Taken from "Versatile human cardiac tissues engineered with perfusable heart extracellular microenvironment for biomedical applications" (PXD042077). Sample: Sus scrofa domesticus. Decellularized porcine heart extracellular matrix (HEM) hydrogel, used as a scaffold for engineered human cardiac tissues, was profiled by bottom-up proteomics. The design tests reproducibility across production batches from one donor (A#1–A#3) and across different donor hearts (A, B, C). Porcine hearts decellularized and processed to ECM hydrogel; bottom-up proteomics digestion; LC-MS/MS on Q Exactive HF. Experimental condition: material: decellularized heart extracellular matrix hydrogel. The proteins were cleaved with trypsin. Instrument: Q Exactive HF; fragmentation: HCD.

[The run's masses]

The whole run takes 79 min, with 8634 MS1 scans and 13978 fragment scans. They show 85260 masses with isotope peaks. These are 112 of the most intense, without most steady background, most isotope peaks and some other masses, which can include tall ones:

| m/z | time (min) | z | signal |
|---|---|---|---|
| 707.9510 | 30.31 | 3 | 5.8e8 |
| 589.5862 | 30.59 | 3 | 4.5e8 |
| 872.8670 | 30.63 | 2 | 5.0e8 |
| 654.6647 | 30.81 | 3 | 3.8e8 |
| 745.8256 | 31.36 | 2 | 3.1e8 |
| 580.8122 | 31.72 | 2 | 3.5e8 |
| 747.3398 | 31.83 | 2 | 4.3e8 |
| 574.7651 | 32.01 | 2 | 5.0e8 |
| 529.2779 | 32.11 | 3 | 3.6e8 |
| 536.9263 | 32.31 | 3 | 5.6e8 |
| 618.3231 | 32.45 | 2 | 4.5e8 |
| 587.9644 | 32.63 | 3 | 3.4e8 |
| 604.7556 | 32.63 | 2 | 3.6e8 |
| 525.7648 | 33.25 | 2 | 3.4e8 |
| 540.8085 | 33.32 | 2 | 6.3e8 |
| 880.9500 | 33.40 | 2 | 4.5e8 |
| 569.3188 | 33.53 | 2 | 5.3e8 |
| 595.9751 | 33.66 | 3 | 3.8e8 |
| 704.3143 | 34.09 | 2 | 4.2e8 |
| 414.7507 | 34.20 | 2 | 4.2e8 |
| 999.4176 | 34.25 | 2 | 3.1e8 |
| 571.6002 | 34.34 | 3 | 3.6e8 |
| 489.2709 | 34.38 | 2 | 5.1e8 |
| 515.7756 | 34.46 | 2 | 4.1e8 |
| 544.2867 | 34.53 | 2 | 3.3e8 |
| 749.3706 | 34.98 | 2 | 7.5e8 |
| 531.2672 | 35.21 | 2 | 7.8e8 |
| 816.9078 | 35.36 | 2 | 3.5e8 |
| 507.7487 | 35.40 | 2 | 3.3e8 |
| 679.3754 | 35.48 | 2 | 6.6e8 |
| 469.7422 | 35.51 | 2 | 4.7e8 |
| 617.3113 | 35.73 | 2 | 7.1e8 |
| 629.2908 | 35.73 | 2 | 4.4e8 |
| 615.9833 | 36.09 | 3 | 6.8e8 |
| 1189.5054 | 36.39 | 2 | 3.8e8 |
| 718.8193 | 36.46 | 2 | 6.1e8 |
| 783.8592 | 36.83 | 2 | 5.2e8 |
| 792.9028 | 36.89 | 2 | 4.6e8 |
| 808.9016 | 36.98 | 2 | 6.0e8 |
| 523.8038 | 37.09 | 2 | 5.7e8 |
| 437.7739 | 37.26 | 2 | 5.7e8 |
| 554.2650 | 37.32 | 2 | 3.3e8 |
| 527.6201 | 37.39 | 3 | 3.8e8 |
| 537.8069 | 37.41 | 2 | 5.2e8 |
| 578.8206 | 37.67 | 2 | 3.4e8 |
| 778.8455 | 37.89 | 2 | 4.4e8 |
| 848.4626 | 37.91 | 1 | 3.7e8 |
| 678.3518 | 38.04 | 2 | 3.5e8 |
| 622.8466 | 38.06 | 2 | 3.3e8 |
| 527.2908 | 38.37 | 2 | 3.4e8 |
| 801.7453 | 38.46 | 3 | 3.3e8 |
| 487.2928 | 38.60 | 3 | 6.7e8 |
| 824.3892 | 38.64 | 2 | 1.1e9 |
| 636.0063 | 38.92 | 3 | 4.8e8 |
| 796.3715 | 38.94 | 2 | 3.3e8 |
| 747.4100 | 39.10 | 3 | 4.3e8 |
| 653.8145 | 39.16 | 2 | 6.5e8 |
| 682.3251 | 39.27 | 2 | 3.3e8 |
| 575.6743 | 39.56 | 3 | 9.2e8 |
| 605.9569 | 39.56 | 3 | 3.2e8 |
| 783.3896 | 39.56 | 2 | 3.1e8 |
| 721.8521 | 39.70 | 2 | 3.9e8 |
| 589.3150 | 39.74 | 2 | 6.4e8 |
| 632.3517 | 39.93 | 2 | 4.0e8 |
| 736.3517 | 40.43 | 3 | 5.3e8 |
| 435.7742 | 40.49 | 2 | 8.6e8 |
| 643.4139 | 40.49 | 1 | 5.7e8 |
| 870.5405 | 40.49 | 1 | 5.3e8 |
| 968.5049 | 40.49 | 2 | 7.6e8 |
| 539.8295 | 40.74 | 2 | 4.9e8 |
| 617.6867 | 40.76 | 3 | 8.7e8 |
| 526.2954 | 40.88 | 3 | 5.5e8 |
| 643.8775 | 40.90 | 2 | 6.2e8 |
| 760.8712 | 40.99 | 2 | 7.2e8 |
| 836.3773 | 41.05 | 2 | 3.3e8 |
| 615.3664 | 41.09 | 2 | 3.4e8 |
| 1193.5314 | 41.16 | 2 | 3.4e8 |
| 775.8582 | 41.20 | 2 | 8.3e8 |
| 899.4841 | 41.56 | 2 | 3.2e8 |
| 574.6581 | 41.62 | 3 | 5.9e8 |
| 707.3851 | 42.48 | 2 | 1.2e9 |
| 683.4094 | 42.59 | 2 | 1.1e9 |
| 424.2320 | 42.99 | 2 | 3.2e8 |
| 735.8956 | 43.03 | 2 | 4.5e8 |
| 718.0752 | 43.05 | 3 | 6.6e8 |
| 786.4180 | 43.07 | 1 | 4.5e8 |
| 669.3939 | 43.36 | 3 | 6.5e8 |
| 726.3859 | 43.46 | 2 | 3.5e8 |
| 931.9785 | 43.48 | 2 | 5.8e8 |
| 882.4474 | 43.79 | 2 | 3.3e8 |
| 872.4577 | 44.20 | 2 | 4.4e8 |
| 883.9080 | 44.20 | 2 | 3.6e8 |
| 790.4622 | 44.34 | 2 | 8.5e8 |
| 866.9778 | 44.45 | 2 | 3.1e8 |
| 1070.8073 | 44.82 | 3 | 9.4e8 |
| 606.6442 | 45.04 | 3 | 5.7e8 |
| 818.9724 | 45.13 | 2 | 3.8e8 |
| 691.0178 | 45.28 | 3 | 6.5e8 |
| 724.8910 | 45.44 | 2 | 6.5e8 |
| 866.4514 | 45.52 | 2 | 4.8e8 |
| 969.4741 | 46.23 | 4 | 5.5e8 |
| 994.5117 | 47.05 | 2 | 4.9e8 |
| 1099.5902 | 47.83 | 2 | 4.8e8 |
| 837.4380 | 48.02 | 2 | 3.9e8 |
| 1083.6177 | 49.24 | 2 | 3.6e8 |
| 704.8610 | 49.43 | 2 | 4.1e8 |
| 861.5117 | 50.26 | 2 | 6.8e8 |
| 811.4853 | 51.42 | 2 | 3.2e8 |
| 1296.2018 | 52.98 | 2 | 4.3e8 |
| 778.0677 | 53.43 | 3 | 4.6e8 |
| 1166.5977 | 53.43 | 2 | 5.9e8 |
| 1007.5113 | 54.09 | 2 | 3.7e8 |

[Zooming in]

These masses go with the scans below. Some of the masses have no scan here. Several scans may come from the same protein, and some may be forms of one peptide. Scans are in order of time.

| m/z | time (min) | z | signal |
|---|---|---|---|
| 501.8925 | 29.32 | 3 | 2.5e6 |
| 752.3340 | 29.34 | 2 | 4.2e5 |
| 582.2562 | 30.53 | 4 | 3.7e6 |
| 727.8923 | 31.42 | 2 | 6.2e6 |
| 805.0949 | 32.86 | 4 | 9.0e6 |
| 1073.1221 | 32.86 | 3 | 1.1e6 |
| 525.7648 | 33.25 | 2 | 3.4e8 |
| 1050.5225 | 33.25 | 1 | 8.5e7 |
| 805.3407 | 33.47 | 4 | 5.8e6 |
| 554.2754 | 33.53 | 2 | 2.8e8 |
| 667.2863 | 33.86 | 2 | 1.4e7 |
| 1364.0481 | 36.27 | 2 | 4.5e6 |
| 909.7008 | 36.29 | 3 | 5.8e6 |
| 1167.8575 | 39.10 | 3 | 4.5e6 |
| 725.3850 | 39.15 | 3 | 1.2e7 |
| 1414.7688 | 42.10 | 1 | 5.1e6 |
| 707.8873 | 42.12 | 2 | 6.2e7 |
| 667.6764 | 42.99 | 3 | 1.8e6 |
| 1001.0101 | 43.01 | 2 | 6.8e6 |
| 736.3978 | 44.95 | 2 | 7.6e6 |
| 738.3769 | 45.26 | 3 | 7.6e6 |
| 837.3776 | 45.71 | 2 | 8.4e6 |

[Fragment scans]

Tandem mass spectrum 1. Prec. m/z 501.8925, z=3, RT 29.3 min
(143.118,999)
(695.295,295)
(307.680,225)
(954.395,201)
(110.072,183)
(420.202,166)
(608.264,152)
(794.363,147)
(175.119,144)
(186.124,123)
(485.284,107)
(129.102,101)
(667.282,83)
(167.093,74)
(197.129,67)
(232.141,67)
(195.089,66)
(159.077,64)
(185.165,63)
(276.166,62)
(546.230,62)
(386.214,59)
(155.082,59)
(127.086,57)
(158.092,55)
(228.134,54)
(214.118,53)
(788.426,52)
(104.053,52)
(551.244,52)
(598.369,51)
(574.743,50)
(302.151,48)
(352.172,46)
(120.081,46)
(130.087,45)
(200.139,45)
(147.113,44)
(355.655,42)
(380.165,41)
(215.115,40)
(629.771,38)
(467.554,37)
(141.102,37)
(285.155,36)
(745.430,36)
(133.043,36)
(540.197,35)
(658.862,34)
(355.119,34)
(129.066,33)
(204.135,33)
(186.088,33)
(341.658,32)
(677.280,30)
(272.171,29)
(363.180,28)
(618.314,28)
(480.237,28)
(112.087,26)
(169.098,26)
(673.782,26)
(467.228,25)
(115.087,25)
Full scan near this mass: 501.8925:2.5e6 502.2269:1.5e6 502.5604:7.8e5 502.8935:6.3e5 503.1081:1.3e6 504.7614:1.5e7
Interpreted peaks:
ion	m/z
a1	143.118
y7	695.295
y9	954.395
immonium H	110.072
y4	420.202
y6	608.264
y8	794.363
y1	175.119
y13++	667.282
int GH-CO	167.093
y2	232.141
int GH	195.089
y10++	546.230
y1-NH3	158.092
b2	228.134
immonium M	104.053
y5	551.244
y11++	574.743
a2	200.139
b6++	355.655
int GQGH	380.165
y2-NH3	215.115
y12-H2O++	629.771
immonium C(cam)	133.043
int GHC(cam)	355.119
int GQ	186.088
y7-H2O	677.280
y3	363.180
immonium R-NH3	112.087
First choice: (cam)-IGQGHC(cam)VSGMGMGR
Confidence: 85%

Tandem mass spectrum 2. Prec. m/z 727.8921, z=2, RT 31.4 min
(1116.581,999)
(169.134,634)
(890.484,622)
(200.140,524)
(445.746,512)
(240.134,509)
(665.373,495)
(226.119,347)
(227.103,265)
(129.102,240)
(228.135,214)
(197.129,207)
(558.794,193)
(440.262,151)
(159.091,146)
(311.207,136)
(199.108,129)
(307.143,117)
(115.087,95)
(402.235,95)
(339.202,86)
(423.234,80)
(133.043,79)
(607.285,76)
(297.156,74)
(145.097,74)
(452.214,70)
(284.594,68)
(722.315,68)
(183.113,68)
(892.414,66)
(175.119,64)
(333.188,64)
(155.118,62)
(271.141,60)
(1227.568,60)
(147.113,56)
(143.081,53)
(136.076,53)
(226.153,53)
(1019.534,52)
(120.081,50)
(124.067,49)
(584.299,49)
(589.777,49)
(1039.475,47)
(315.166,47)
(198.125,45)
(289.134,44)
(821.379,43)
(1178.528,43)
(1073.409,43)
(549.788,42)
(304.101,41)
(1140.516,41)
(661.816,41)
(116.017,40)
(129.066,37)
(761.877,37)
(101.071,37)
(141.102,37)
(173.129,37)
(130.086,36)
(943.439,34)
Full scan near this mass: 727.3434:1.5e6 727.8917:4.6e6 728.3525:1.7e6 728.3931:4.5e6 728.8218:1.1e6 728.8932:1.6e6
Interpreted peaks:
ion	m/z
y10	1116.581
int PV-CO	169.134
y8	890.484
y8++	445.746
b3	240.134
y6	665.373
int PQ	226.119
int PE	227.103
int PV	197.129
y10++	558.794
y4	440.262
a4	311.207
int PE-CO	199.108
a2	115.087
b4	339.202
y4-NH3	423.234
int PEPQ	452.214
y1	175.119
b2	143.081
y9	1019.534
int PQ-CO	198.125
y10-H2O++	549.788
immonium Q	101.071
First choice: AAPVPEPQPQPPAR
Confidence: 99%

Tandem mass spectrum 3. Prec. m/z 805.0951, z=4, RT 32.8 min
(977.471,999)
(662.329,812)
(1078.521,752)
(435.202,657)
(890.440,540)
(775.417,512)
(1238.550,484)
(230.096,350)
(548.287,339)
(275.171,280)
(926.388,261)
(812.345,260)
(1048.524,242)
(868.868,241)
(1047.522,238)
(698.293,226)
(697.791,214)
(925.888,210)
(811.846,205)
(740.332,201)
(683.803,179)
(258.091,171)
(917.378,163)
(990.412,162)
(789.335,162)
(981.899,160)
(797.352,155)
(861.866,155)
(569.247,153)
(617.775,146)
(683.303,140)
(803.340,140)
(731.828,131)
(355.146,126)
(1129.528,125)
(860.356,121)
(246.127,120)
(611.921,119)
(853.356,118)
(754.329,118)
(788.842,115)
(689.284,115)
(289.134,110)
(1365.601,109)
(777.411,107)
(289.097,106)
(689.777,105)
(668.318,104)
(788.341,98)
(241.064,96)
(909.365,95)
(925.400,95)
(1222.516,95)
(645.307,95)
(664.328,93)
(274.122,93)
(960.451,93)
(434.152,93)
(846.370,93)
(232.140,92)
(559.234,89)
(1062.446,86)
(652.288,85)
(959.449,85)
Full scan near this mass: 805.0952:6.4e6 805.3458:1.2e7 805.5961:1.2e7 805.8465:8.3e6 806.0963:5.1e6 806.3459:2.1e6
Interpreted peaks:
ion	m/z
y9	977.471
y6	662.329
y10	1078.521
y4	435.202
y8	890.440
y7	775.417
y11	1238.550
a2	230.096
y5	548.287
y3	275.171
b16++ M+1	926.388
b14++ M+1	812.345
b15++	868.868
b12++ M+1	698.293
b12++	697.791
b16++	925.888
b14++	811.846
b2	258.091
b16-NH3++	917.378
b17++	990.412
y14-H2O++	789.335
b17-NH3++	981.899
b11++	617.775
b14-NH3++	803.340
b3	355.146
b15-NH3++	860.356
int C(cam)I-CO	246.127
b13++	754.329
b12-NH3++	689.284
int C(cam)GA	289.097
int PGFTQH	668.318
b7	788.341
b8	925.400
y6-NH3	645.307
int C(cam)I	274.122
y9-NH3	960.451
b5	559.234
First choice: C(cam)PPGFTQHHTAC(cam)IDNNEC(cam)TSDINLC(cam)GAK
Confidence: 99%

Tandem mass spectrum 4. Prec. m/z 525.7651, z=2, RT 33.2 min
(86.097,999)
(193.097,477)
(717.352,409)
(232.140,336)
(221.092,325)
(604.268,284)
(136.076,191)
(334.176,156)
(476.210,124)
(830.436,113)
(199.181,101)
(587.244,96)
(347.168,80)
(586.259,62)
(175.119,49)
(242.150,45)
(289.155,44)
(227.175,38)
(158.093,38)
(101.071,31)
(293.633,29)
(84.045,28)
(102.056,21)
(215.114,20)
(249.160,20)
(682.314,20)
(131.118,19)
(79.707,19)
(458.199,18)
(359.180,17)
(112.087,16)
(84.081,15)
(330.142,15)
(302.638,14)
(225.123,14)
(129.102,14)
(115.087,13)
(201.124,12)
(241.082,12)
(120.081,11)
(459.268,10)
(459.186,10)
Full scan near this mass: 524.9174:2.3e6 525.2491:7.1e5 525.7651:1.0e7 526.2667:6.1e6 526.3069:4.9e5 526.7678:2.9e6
Interpreted peaks:
ion	m/z
immonium L/I	86.097
a2	193.097
y6	717.352
y2	232.140
b2	221.092
y5	604.268
immonium Y	136.076
b3	334.176
y4	476.210
y7	830.436
int IL-CO	199.181
y5-NH3	587.244
y3	347.168
y5-H2O	586.259
y1	175.119
int LQ	242.150
int IL	227.175
y1-NH3	158.093
immonium Q	101.071
y5-H2O++	293.633
immonium E-H2O	84.045
immonium E	102.056
y2-NH3	215.114
y4-H2O	458.199
y6++	359.180
immonium R-NH3	112.087
y3-NH3	330.142
y5++	302.638
y4-NH3	459.186
First choice: GYILQEDGR
Confidence: 99%

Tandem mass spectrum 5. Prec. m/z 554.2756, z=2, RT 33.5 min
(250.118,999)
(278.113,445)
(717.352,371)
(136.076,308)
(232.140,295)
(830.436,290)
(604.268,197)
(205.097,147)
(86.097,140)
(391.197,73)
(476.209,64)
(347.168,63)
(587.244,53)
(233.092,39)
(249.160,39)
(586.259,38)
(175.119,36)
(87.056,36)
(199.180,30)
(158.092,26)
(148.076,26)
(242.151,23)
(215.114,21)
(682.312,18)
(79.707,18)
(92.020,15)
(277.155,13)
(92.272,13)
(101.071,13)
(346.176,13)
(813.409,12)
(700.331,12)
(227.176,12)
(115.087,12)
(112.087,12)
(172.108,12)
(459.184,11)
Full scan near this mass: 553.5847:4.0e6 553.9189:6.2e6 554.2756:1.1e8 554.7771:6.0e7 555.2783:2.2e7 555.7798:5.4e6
Against scan 4, the neutral mass is about 57.02 Da heavier. Shared peaks include scan 4's y1, y2, y3, y4, y5, y6 and y7. Shifted by that mass: scan 4's b2 to 278.113, b3 to 391.197.
Interpreted peaks:
ion	m/z
a2	250.118
b2	278.113
y6	717.352
immonium Y	136.076
y2	232.140
y7	830.436
y5	604.268
immonium L/I	86.097
b3	391.197
y4	476.209
y3	347.168
y5-NH3	587.244
int YI-CO	249.160
y5-H2O	586.259
y1	175.119
a1	87.056
int IL-CO	199.180
y1-NH3	158.092
int LQ	242.151
y2-NH3	215.114
int YI	277.155
immonium Q	101.071
y7-NH3	813.409
y6-NH3	700.331
int IL	227.176
immonium R-NH3	112.087
y4-NH3	459.184
First choice: (cam)-GYILQEDGR
Confidence: 70%

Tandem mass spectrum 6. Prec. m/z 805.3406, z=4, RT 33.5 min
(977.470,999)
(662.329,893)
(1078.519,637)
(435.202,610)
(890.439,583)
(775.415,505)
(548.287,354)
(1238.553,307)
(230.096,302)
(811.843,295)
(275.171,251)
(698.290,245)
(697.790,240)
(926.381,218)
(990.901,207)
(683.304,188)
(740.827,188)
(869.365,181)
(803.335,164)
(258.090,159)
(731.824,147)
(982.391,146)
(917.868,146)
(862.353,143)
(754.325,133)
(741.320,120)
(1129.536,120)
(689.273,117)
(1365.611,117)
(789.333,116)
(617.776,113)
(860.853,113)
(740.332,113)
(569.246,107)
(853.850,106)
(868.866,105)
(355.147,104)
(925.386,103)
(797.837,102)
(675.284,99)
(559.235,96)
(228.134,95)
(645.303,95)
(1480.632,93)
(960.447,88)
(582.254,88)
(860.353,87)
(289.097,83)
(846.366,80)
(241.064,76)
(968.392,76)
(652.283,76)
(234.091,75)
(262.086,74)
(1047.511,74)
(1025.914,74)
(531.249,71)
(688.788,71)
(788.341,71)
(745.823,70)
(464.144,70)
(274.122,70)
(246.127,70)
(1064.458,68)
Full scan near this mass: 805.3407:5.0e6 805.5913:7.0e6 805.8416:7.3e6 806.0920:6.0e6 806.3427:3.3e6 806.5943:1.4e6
Compared with scan 3, this peptide measures about 0.98 Da heavier. The peaks in common include scan 3's y4, y5, y6, y7, y8, y9, y10 and y11. Shifted by that mass, divided by the ion's charge: that scan's b15++ to 869.365, b16++ to 926.381, b17++ to 990.901.
Interpreted peaks:
ion	m/z
y9	977.470
y6	662.329
y10	1078.519
y4	435.202
y8	890.439
y7	775.415
y5	548.287
y11	1238.553
a2	230.096
b14++	811.843
y3	275.171
b12++ M+1	698.290
b12++	697.790
b16++	926.381
b17++	990.901
b15++	869.365
b14-NH3++	803.335
b2	258.090
b17-NH3++	982.391
b16-NH3++	917.868
b13++	754.325
y13++	741.320
b12-NH3++	689.273
b11++	617.776
b15-NH3++	860.853
b3	355.147
b8	925.386
y12-H2O++	675.284
b5	559.235
int IN	228.134
y6-NH3	645.303
y9-NH3	960.447
b10++	582.254
b15-H2O++	860.353
int C(cam)GA	289.097
int C(cam)T-CO	234.091
int C(cam)T	262.086
y10-NH3++	531.249
b12-H2O++	688.788
b7	788.341
b13-NH3++	745.823
int C(cam)TSD	464.144
int C(cam)I	274.122
int C(cam)I-CO	246.127
First choice: C(cam)PPGFTQHHTAC(cam)IDN(deam)NEC(cam)TSDINLC(cam)GAK
Confidence: 70%
Alternative assignments: C(cam)PPGFTQHHTAC(cam)IDNN(deam)EC(cam)TSDINLC(cam)GAK (30%)

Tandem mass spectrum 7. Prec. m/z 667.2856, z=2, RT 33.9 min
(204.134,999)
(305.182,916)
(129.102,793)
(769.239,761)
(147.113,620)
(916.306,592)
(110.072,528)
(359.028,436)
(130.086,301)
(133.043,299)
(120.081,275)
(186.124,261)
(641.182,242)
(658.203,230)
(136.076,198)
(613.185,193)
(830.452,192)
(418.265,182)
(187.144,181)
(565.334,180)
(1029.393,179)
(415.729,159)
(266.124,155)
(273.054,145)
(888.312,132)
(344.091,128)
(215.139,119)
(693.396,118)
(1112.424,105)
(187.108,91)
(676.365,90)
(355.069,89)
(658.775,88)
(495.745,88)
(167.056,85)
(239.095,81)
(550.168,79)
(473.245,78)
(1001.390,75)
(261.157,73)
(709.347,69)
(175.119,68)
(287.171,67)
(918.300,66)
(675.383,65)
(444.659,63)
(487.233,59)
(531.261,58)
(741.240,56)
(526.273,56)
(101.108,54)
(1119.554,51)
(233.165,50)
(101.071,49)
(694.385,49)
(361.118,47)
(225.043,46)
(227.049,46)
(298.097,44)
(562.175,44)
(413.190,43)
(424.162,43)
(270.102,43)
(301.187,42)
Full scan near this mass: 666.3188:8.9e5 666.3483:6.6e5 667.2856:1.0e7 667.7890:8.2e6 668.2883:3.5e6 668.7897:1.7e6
Interpreted peaks: none made
First choice: no reliable match

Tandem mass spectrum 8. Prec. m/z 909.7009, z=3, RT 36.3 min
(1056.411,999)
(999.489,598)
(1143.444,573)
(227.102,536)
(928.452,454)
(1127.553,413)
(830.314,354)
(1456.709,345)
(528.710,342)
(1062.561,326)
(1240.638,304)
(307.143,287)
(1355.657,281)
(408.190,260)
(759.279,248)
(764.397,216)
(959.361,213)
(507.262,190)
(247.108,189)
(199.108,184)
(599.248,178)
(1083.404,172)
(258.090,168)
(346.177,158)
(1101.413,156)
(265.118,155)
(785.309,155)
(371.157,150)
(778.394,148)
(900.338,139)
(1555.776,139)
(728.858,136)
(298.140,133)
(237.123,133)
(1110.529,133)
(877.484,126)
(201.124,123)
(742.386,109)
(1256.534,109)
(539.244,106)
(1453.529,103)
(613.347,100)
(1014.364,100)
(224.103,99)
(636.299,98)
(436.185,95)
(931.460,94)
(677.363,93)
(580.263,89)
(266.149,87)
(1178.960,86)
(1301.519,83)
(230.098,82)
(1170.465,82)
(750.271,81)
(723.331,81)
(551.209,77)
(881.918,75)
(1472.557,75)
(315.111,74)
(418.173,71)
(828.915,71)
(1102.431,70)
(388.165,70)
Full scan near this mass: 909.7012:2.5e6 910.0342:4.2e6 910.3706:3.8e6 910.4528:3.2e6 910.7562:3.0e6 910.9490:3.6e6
Interpreted peaks:
ion	m/z
y8	1056.411
y9	1143.444
y6	830.314
y8++	528.710
y2	307.143
y5	759.279
y7	959.361
y4	599.248
b4	371.157
int PEA	298.140
y10	1256.534
int PPASGE	539.244
b3-H2O	224.103
b7	636.299
y3	436.185
int PPA	266.149
y21-NH3++	1170.465
int PEAC(cam)YE	750.271
b8	723.331
y3-H2O	418.173
First choice: GSPEPPASGEMDDNSLSPEAC(cam)YEC(cam)K
Confidence: 99%

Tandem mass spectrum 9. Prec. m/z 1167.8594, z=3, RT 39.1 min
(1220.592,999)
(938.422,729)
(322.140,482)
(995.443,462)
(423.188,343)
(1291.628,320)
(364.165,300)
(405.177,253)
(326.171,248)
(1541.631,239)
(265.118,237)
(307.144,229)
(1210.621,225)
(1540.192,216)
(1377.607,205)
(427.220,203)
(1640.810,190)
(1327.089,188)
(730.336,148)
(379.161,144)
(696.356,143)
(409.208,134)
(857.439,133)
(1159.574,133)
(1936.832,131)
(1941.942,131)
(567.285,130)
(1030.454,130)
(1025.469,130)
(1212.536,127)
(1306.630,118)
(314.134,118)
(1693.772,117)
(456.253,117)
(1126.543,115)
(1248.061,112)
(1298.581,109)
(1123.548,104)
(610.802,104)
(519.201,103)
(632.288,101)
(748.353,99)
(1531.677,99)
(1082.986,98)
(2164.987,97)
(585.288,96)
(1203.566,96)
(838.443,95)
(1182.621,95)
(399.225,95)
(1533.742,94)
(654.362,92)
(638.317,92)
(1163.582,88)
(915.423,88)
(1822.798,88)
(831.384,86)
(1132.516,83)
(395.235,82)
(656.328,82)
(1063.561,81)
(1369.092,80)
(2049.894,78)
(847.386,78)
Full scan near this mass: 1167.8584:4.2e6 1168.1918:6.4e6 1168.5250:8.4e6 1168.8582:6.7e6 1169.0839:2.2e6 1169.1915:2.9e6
Interpreted peaks:
ion	m/z
y9	1220.592
y7	938.422
b3	322.140
b4	423.188
y10	1291.628
b4-H2O	405.177
int PDI	326.171
int YT	265.118
y2	307.144
y26++	1540.192
y23++	1377.607
int TPDI	427.220
y22++	1327.089
b7-H2O	730.336
y15	1936.832
y16++	1025.469
y19++	1212.536
int TPD	314.134
y13	1693.772
y20++	1248.061
y21++	1298.581
y8	1123.548
y9++	610.802
int PC(cam)NF	519.201
int PC(cam)NFI	632.288
b7	748.353
y26-NH3++	1531.677
y17++	1082.986
y17	2164.987
int PDITGT	585.288
y9-NH3	1203.566
y12	1533.742
y14	1822.798
b8-H2O	831.384
y18++	1132.516
y23-NH3++	1369.092
y13++	847.386
First choice: TGYTPDITGTAC(cam)VDLNEC(cam)NQAPK(cam)PC(cam)NFIC(cam)K
Confidence: 65%

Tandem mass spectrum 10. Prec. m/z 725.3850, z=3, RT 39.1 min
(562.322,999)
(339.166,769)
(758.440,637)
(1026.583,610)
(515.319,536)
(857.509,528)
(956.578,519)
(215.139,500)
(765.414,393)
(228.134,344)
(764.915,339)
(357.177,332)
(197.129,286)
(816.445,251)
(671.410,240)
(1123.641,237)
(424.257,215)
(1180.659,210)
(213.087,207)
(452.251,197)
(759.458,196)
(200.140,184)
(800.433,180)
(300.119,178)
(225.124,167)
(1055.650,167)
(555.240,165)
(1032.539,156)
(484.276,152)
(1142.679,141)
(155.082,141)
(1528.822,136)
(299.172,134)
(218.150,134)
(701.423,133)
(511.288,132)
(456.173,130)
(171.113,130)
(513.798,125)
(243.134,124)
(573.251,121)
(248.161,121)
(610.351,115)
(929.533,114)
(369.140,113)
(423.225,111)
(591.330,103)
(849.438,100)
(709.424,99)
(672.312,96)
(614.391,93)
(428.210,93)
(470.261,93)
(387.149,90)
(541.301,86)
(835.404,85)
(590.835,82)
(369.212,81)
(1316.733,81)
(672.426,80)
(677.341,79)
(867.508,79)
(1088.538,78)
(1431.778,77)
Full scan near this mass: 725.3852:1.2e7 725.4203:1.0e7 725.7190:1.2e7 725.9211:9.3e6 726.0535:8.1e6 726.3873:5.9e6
Interpreted peaks: none made
First choice: unknown
Some peaks fit a peptide that may have been co-isolated: IGVGPPLDSVPTVAK, 2+, precursor 725.42. Ions: b2 171.113, y2 218.150, b5 424.257, y5 515.319, y6 614.391, y7 701.423, y8 816.445, y9 929.533, y10 1026.583, y11 1123.641, y12 1180.659

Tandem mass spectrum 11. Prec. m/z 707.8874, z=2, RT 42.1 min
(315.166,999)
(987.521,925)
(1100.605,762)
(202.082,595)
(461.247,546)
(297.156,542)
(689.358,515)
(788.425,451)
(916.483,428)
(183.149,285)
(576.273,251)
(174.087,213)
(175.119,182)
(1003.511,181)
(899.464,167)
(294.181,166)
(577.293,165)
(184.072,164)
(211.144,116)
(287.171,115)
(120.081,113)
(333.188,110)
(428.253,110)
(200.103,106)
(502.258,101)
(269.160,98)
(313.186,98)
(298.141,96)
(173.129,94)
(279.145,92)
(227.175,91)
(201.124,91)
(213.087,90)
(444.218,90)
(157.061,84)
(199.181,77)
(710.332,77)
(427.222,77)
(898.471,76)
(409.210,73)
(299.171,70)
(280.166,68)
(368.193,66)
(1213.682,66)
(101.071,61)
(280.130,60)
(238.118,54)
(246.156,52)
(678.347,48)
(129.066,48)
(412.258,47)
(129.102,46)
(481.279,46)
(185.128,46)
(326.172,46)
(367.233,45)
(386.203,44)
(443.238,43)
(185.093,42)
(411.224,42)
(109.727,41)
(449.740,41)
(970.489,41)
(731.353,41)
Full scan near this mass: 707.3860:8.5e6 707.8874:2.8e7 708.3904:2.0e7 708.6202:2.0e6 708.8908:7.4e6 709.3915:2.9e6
Interpreted peaks:
ion	m/z
b3	315.166
y9	987.521
y10	1100.605
b2	202.082
y4	461.247
b3-H2O	297.156
y6	689.358
y7	788.425
y8	916.483
y5	576.273
a2	174.087
y1	175.119
y8-NH3	899.464
b2-H2O	184.072
a3	287.171
y3	333.188
b4	428.253
int AQ	200.103
int LAQ	313.186
b3-NH3	298.141
int IL	227.175
y4-NH3	444.218
int IL-CO	199.181
y8-H2O	898.471
int AQV	299.171
y11	1213.682
immonium Q	101.071
y2	246.156
int LAQV	412.258
b5-H2O	481.279
int LA	185.128
y7-NH3++	386.203
y4-H2O	443.238
b4-NH3	411.224
y8-H2O++	449.740
y9-NH3	970.489
First choice: NSILAQVLDQSAR
Confidence: 99%
Another precursor seems to contribute: ISPLPDITPADFK, 2+, precursor 707.39. Ions: b2 201.124, y2 294.181, y3 409.210, y5 577.293, y6 678.347, y9 1003.511

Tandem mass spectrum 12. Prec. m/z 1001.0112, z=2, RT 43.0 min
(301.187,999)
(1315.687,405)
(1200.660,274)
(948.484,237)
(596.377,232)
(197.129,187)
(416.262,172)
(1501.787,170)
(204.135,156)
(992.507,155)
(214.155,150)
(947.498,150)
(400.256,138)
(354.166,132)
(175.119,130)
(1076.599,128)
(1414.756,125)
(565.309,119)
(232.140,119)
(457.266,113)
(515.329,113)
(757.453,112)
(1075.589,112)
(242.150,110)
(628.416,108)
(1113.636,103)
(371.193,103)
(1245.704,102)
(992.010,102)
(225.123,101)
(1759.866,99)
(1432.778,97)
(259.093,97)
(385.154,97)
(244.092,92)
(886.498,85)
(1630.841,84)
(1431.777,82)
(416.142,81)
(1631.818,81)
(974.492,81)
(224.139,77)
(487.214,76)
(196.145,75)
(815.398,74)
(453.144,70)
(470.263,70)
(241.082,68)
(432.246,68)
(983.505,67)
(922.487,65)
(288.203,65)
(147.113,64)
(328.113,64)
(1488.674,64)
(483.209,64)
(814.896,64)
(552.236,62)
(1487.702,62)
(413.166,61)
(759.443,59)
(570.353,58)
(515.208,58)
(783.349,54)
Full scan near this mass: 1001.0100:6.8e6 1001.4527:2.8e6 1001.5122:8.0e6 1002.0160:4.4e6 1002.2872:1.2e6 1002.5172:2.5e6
Interpreted peaks:
ion	m/z
y11	1315.687
y10	1200.660
y3	416.262
y13	1501.787
p-NH3++	992.507
a2	214.155
b3-NH3	354.166
y1	175.119
y12	1414.756
y4	515.329
y6	757.453
b2	242.150
y5	628.416
y9	1113.636
b3	371.193
p-H2O++	992.010
b2-NH3	225.123
y15	1759.866
int EE	259.093
y7	886.498
y14	1630.841
b2-H2O	224.139
int ELVQ	470.263
int EE-H2O	241.082
y2	288.203
b4-NH3	483.209
b7-H2O	783.349
First choice: QLEESVDSLNEELVQLR
Confidence: 99%
Another precursor seems to contribute: DAGDGVFEC(cam)EYYPVVPGK, 2+, precursor 1001.45. Ions: y1 147.113, y2 204.135, b3 244.092, y3 301.187, y4 400.256, b5 416.142, b6 515.208, y6 596.377, y7 759.443

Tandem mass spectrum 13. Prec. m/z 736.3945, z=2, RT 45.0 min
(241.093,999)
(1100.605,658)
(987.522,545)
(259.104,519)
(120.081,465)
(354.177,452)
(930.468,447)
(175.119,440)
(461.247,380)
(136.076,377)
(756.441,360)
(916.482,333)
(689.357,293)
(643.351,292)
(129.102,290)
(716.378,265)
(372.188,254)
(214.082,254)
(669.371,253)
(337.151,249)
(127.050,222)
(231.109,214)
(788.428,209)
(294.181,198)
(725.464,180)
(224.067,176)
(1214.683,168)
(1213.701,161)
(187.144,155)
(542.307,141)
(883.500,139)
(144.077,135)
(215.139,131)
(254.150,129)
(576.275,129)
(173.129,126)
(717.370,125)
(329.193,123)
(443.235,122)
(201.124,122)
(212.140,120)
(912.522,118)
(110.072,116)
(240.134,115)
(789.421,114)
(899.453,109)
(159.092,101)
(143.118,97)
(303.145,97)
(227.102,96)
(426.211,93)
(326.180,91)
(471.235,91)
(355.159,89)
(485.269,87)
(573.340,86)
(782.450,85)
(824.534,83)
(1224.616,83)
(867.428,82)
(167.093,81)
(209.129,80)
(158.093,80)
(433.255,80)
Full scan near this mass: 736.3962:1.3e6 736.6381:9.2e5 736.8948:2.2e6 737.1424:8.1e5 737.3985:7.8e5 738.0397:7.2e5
Compared with scan 11, this peptide measures about 57.01 Da heavier. The peaks in common include that scan's y1, y4, y5, y6, y7, y8, y9 and y10. Shifted by that mass: that scan's b2 to 259.104, b3 to 372.188, b4 to 485.269.
Interpreted peaks:
ion	m/z
b2-H2O	241.093
y10	1100.605
y9	987.522
b2	259.104
b3-H2O	354.177
y1	175.119
y4	461.247
y8	916.482
y6	689.357
b3	372.188
a2	231.109
y7	788.428
a1	144.077
y5	576.275
int SI-CO	173.129
y4-H2O	443.235
int SI	201.124
y8-NH3	899.453
b3-NH3	355.159
b4	485.269
y1-NH3	158.093
First choice: (cam)-NSILAQVLDQSAR
Confidence: 70%

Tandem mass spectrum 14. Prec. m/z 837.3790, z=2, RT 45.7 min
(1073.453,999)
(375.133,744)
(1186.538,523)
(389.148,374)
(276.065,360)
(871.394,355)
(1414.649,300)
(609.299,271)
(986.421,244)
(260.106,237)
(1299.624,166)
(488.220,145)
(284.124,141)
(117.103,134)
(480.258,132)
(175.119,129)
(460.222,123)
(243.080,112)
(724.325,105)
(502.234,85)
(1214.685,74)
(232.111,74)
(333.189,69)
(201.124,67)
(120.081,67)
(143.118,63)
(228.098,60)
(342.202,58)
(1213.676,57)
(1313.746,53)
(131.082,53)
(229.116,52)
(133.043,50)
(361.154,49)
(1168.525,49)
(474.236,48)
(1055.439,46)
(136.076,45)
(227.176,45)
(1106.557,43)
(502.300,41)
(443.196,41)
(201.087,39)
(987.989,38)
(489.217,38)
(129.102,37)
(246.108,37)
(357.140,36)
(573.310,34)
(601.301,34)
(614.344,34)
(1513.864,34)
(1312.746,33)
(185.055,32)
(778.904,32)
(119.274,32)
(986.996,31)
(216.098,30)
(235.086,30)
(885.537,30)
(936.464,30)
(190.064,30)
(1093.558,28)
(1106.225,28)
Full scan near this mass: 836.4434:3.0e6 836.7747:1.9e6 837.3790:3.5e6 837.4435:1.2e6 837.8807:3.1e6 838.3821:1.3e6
Interpreted peaks:
ion	m/z
y9	1073.453
b3	375.133
y10	1186.538
int C(cam)DL	389.148
int C(cam)D	276.065
y7	871.394
y12	1414.649
y5	609.299
y8	986.421
b2	260.106
y11	1299.624
b4	488.220
y4	480.258
y1	175.119
a4	460.222
y6	724.325
int C(cam)DLL	502.234
a2	232.111
y3	333.189
int LS	201.124
immonium F	120.081
int DLL	342.202
int DL	229.116
immonium C(cam)	133.043
y10-H2O	1168.525
y9-H2O	1055.439
int LL	227.176
a5	573.310
b5	601.301
First choice: VC(cam)DLLSDFDEFSAR
Confidence: 99%

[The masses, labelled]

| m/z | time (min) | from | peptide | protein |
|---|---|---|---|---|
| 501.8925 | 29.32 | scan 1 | (cam)-IGQGHC(cam)VSGMGMGR | FBN1 |
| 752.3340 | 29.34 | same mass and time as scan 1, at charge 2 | (cam)-IGQGHC(cam)VSGMGMGR | FBN1 |
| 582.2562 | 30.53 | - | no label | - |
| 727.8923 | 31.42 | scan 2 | AAPVPEPQPQPPAR | EFHD1 |
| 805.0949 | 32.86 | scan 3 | C(cam)PPGFTQHHTAC(cam)IDNNEC(cam)TSDINLC(cam)GAK | FBN1 |
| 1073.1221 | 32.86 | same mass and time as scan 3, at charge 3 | C(cam)PPGFTQHHTAC(cam)IDNNEC(cam)TSDINLC(cam)GAK | FBN1 |
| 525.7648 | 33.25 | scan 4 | GYILQEDGR | FBN1 |
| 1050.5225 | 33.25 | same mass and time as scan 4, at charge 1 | GYILQEDGR | FBN1 |
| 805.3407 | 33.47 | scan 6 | C(cam)PPGFTQHHTAC(cam)IDN(deam)NEC(cam)TSDINLC(cam)GAK (site uncertain) | FBN1 |
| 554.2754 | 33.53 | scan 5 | (cam)-GYILQEDGR (uncertain) | FBN1, if the peptide is right |
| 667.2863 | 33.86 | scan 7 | no label | - |
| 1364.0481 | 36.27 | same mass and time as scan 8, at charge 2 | GSPEPPASGEMDDNSLSPEAC(cam)YEC(cam)K | FBN1 |
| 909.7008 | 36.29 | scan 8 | GSPEPPASGEMDDNSLSPEAC(cam)YEC(cam)K | FBN1 |
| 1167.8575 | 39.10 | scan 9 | TGYTPDITGTAC(cam)VDLNEC(cam)NQAPK(cam)PC(cam)NFIC(cam)K (uncertain) | FBN1, if the peptide is right |
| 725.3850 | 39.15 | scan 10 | no label | - |
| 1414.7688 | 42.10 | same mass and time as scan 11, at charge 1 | NSILAQVLDQSAR | PDCD5 |
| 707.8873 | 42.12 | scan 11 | NSILAQVLDQSAR | PDCD5 |
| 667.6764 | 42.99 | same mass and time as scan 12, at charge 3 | QLEESVDSLNEELVQLR | KIF5B |
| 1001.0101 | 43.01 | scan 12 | QLEESVDSLNEELVQLR | KIF5B |
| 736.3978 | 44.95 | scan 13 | (cam)-NSILAQVLDQSAR (uncertain) | PDCD5, if the peptide is right |
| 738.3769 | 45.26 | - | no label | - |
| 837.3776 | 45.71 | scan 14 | VC(cam)DLLSDFDEFSAR | ADSSL1 |

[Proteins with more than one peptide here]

- Scans 1, 3, 4, 6 and 8: 4 peptides of Fibrillin-1 (FBN1, Q9TV36). These scans cover residues 2473-2481, 2511-2538 and 2681-2719 of its 2871 residues. Scans 5 and 9 may belong here too.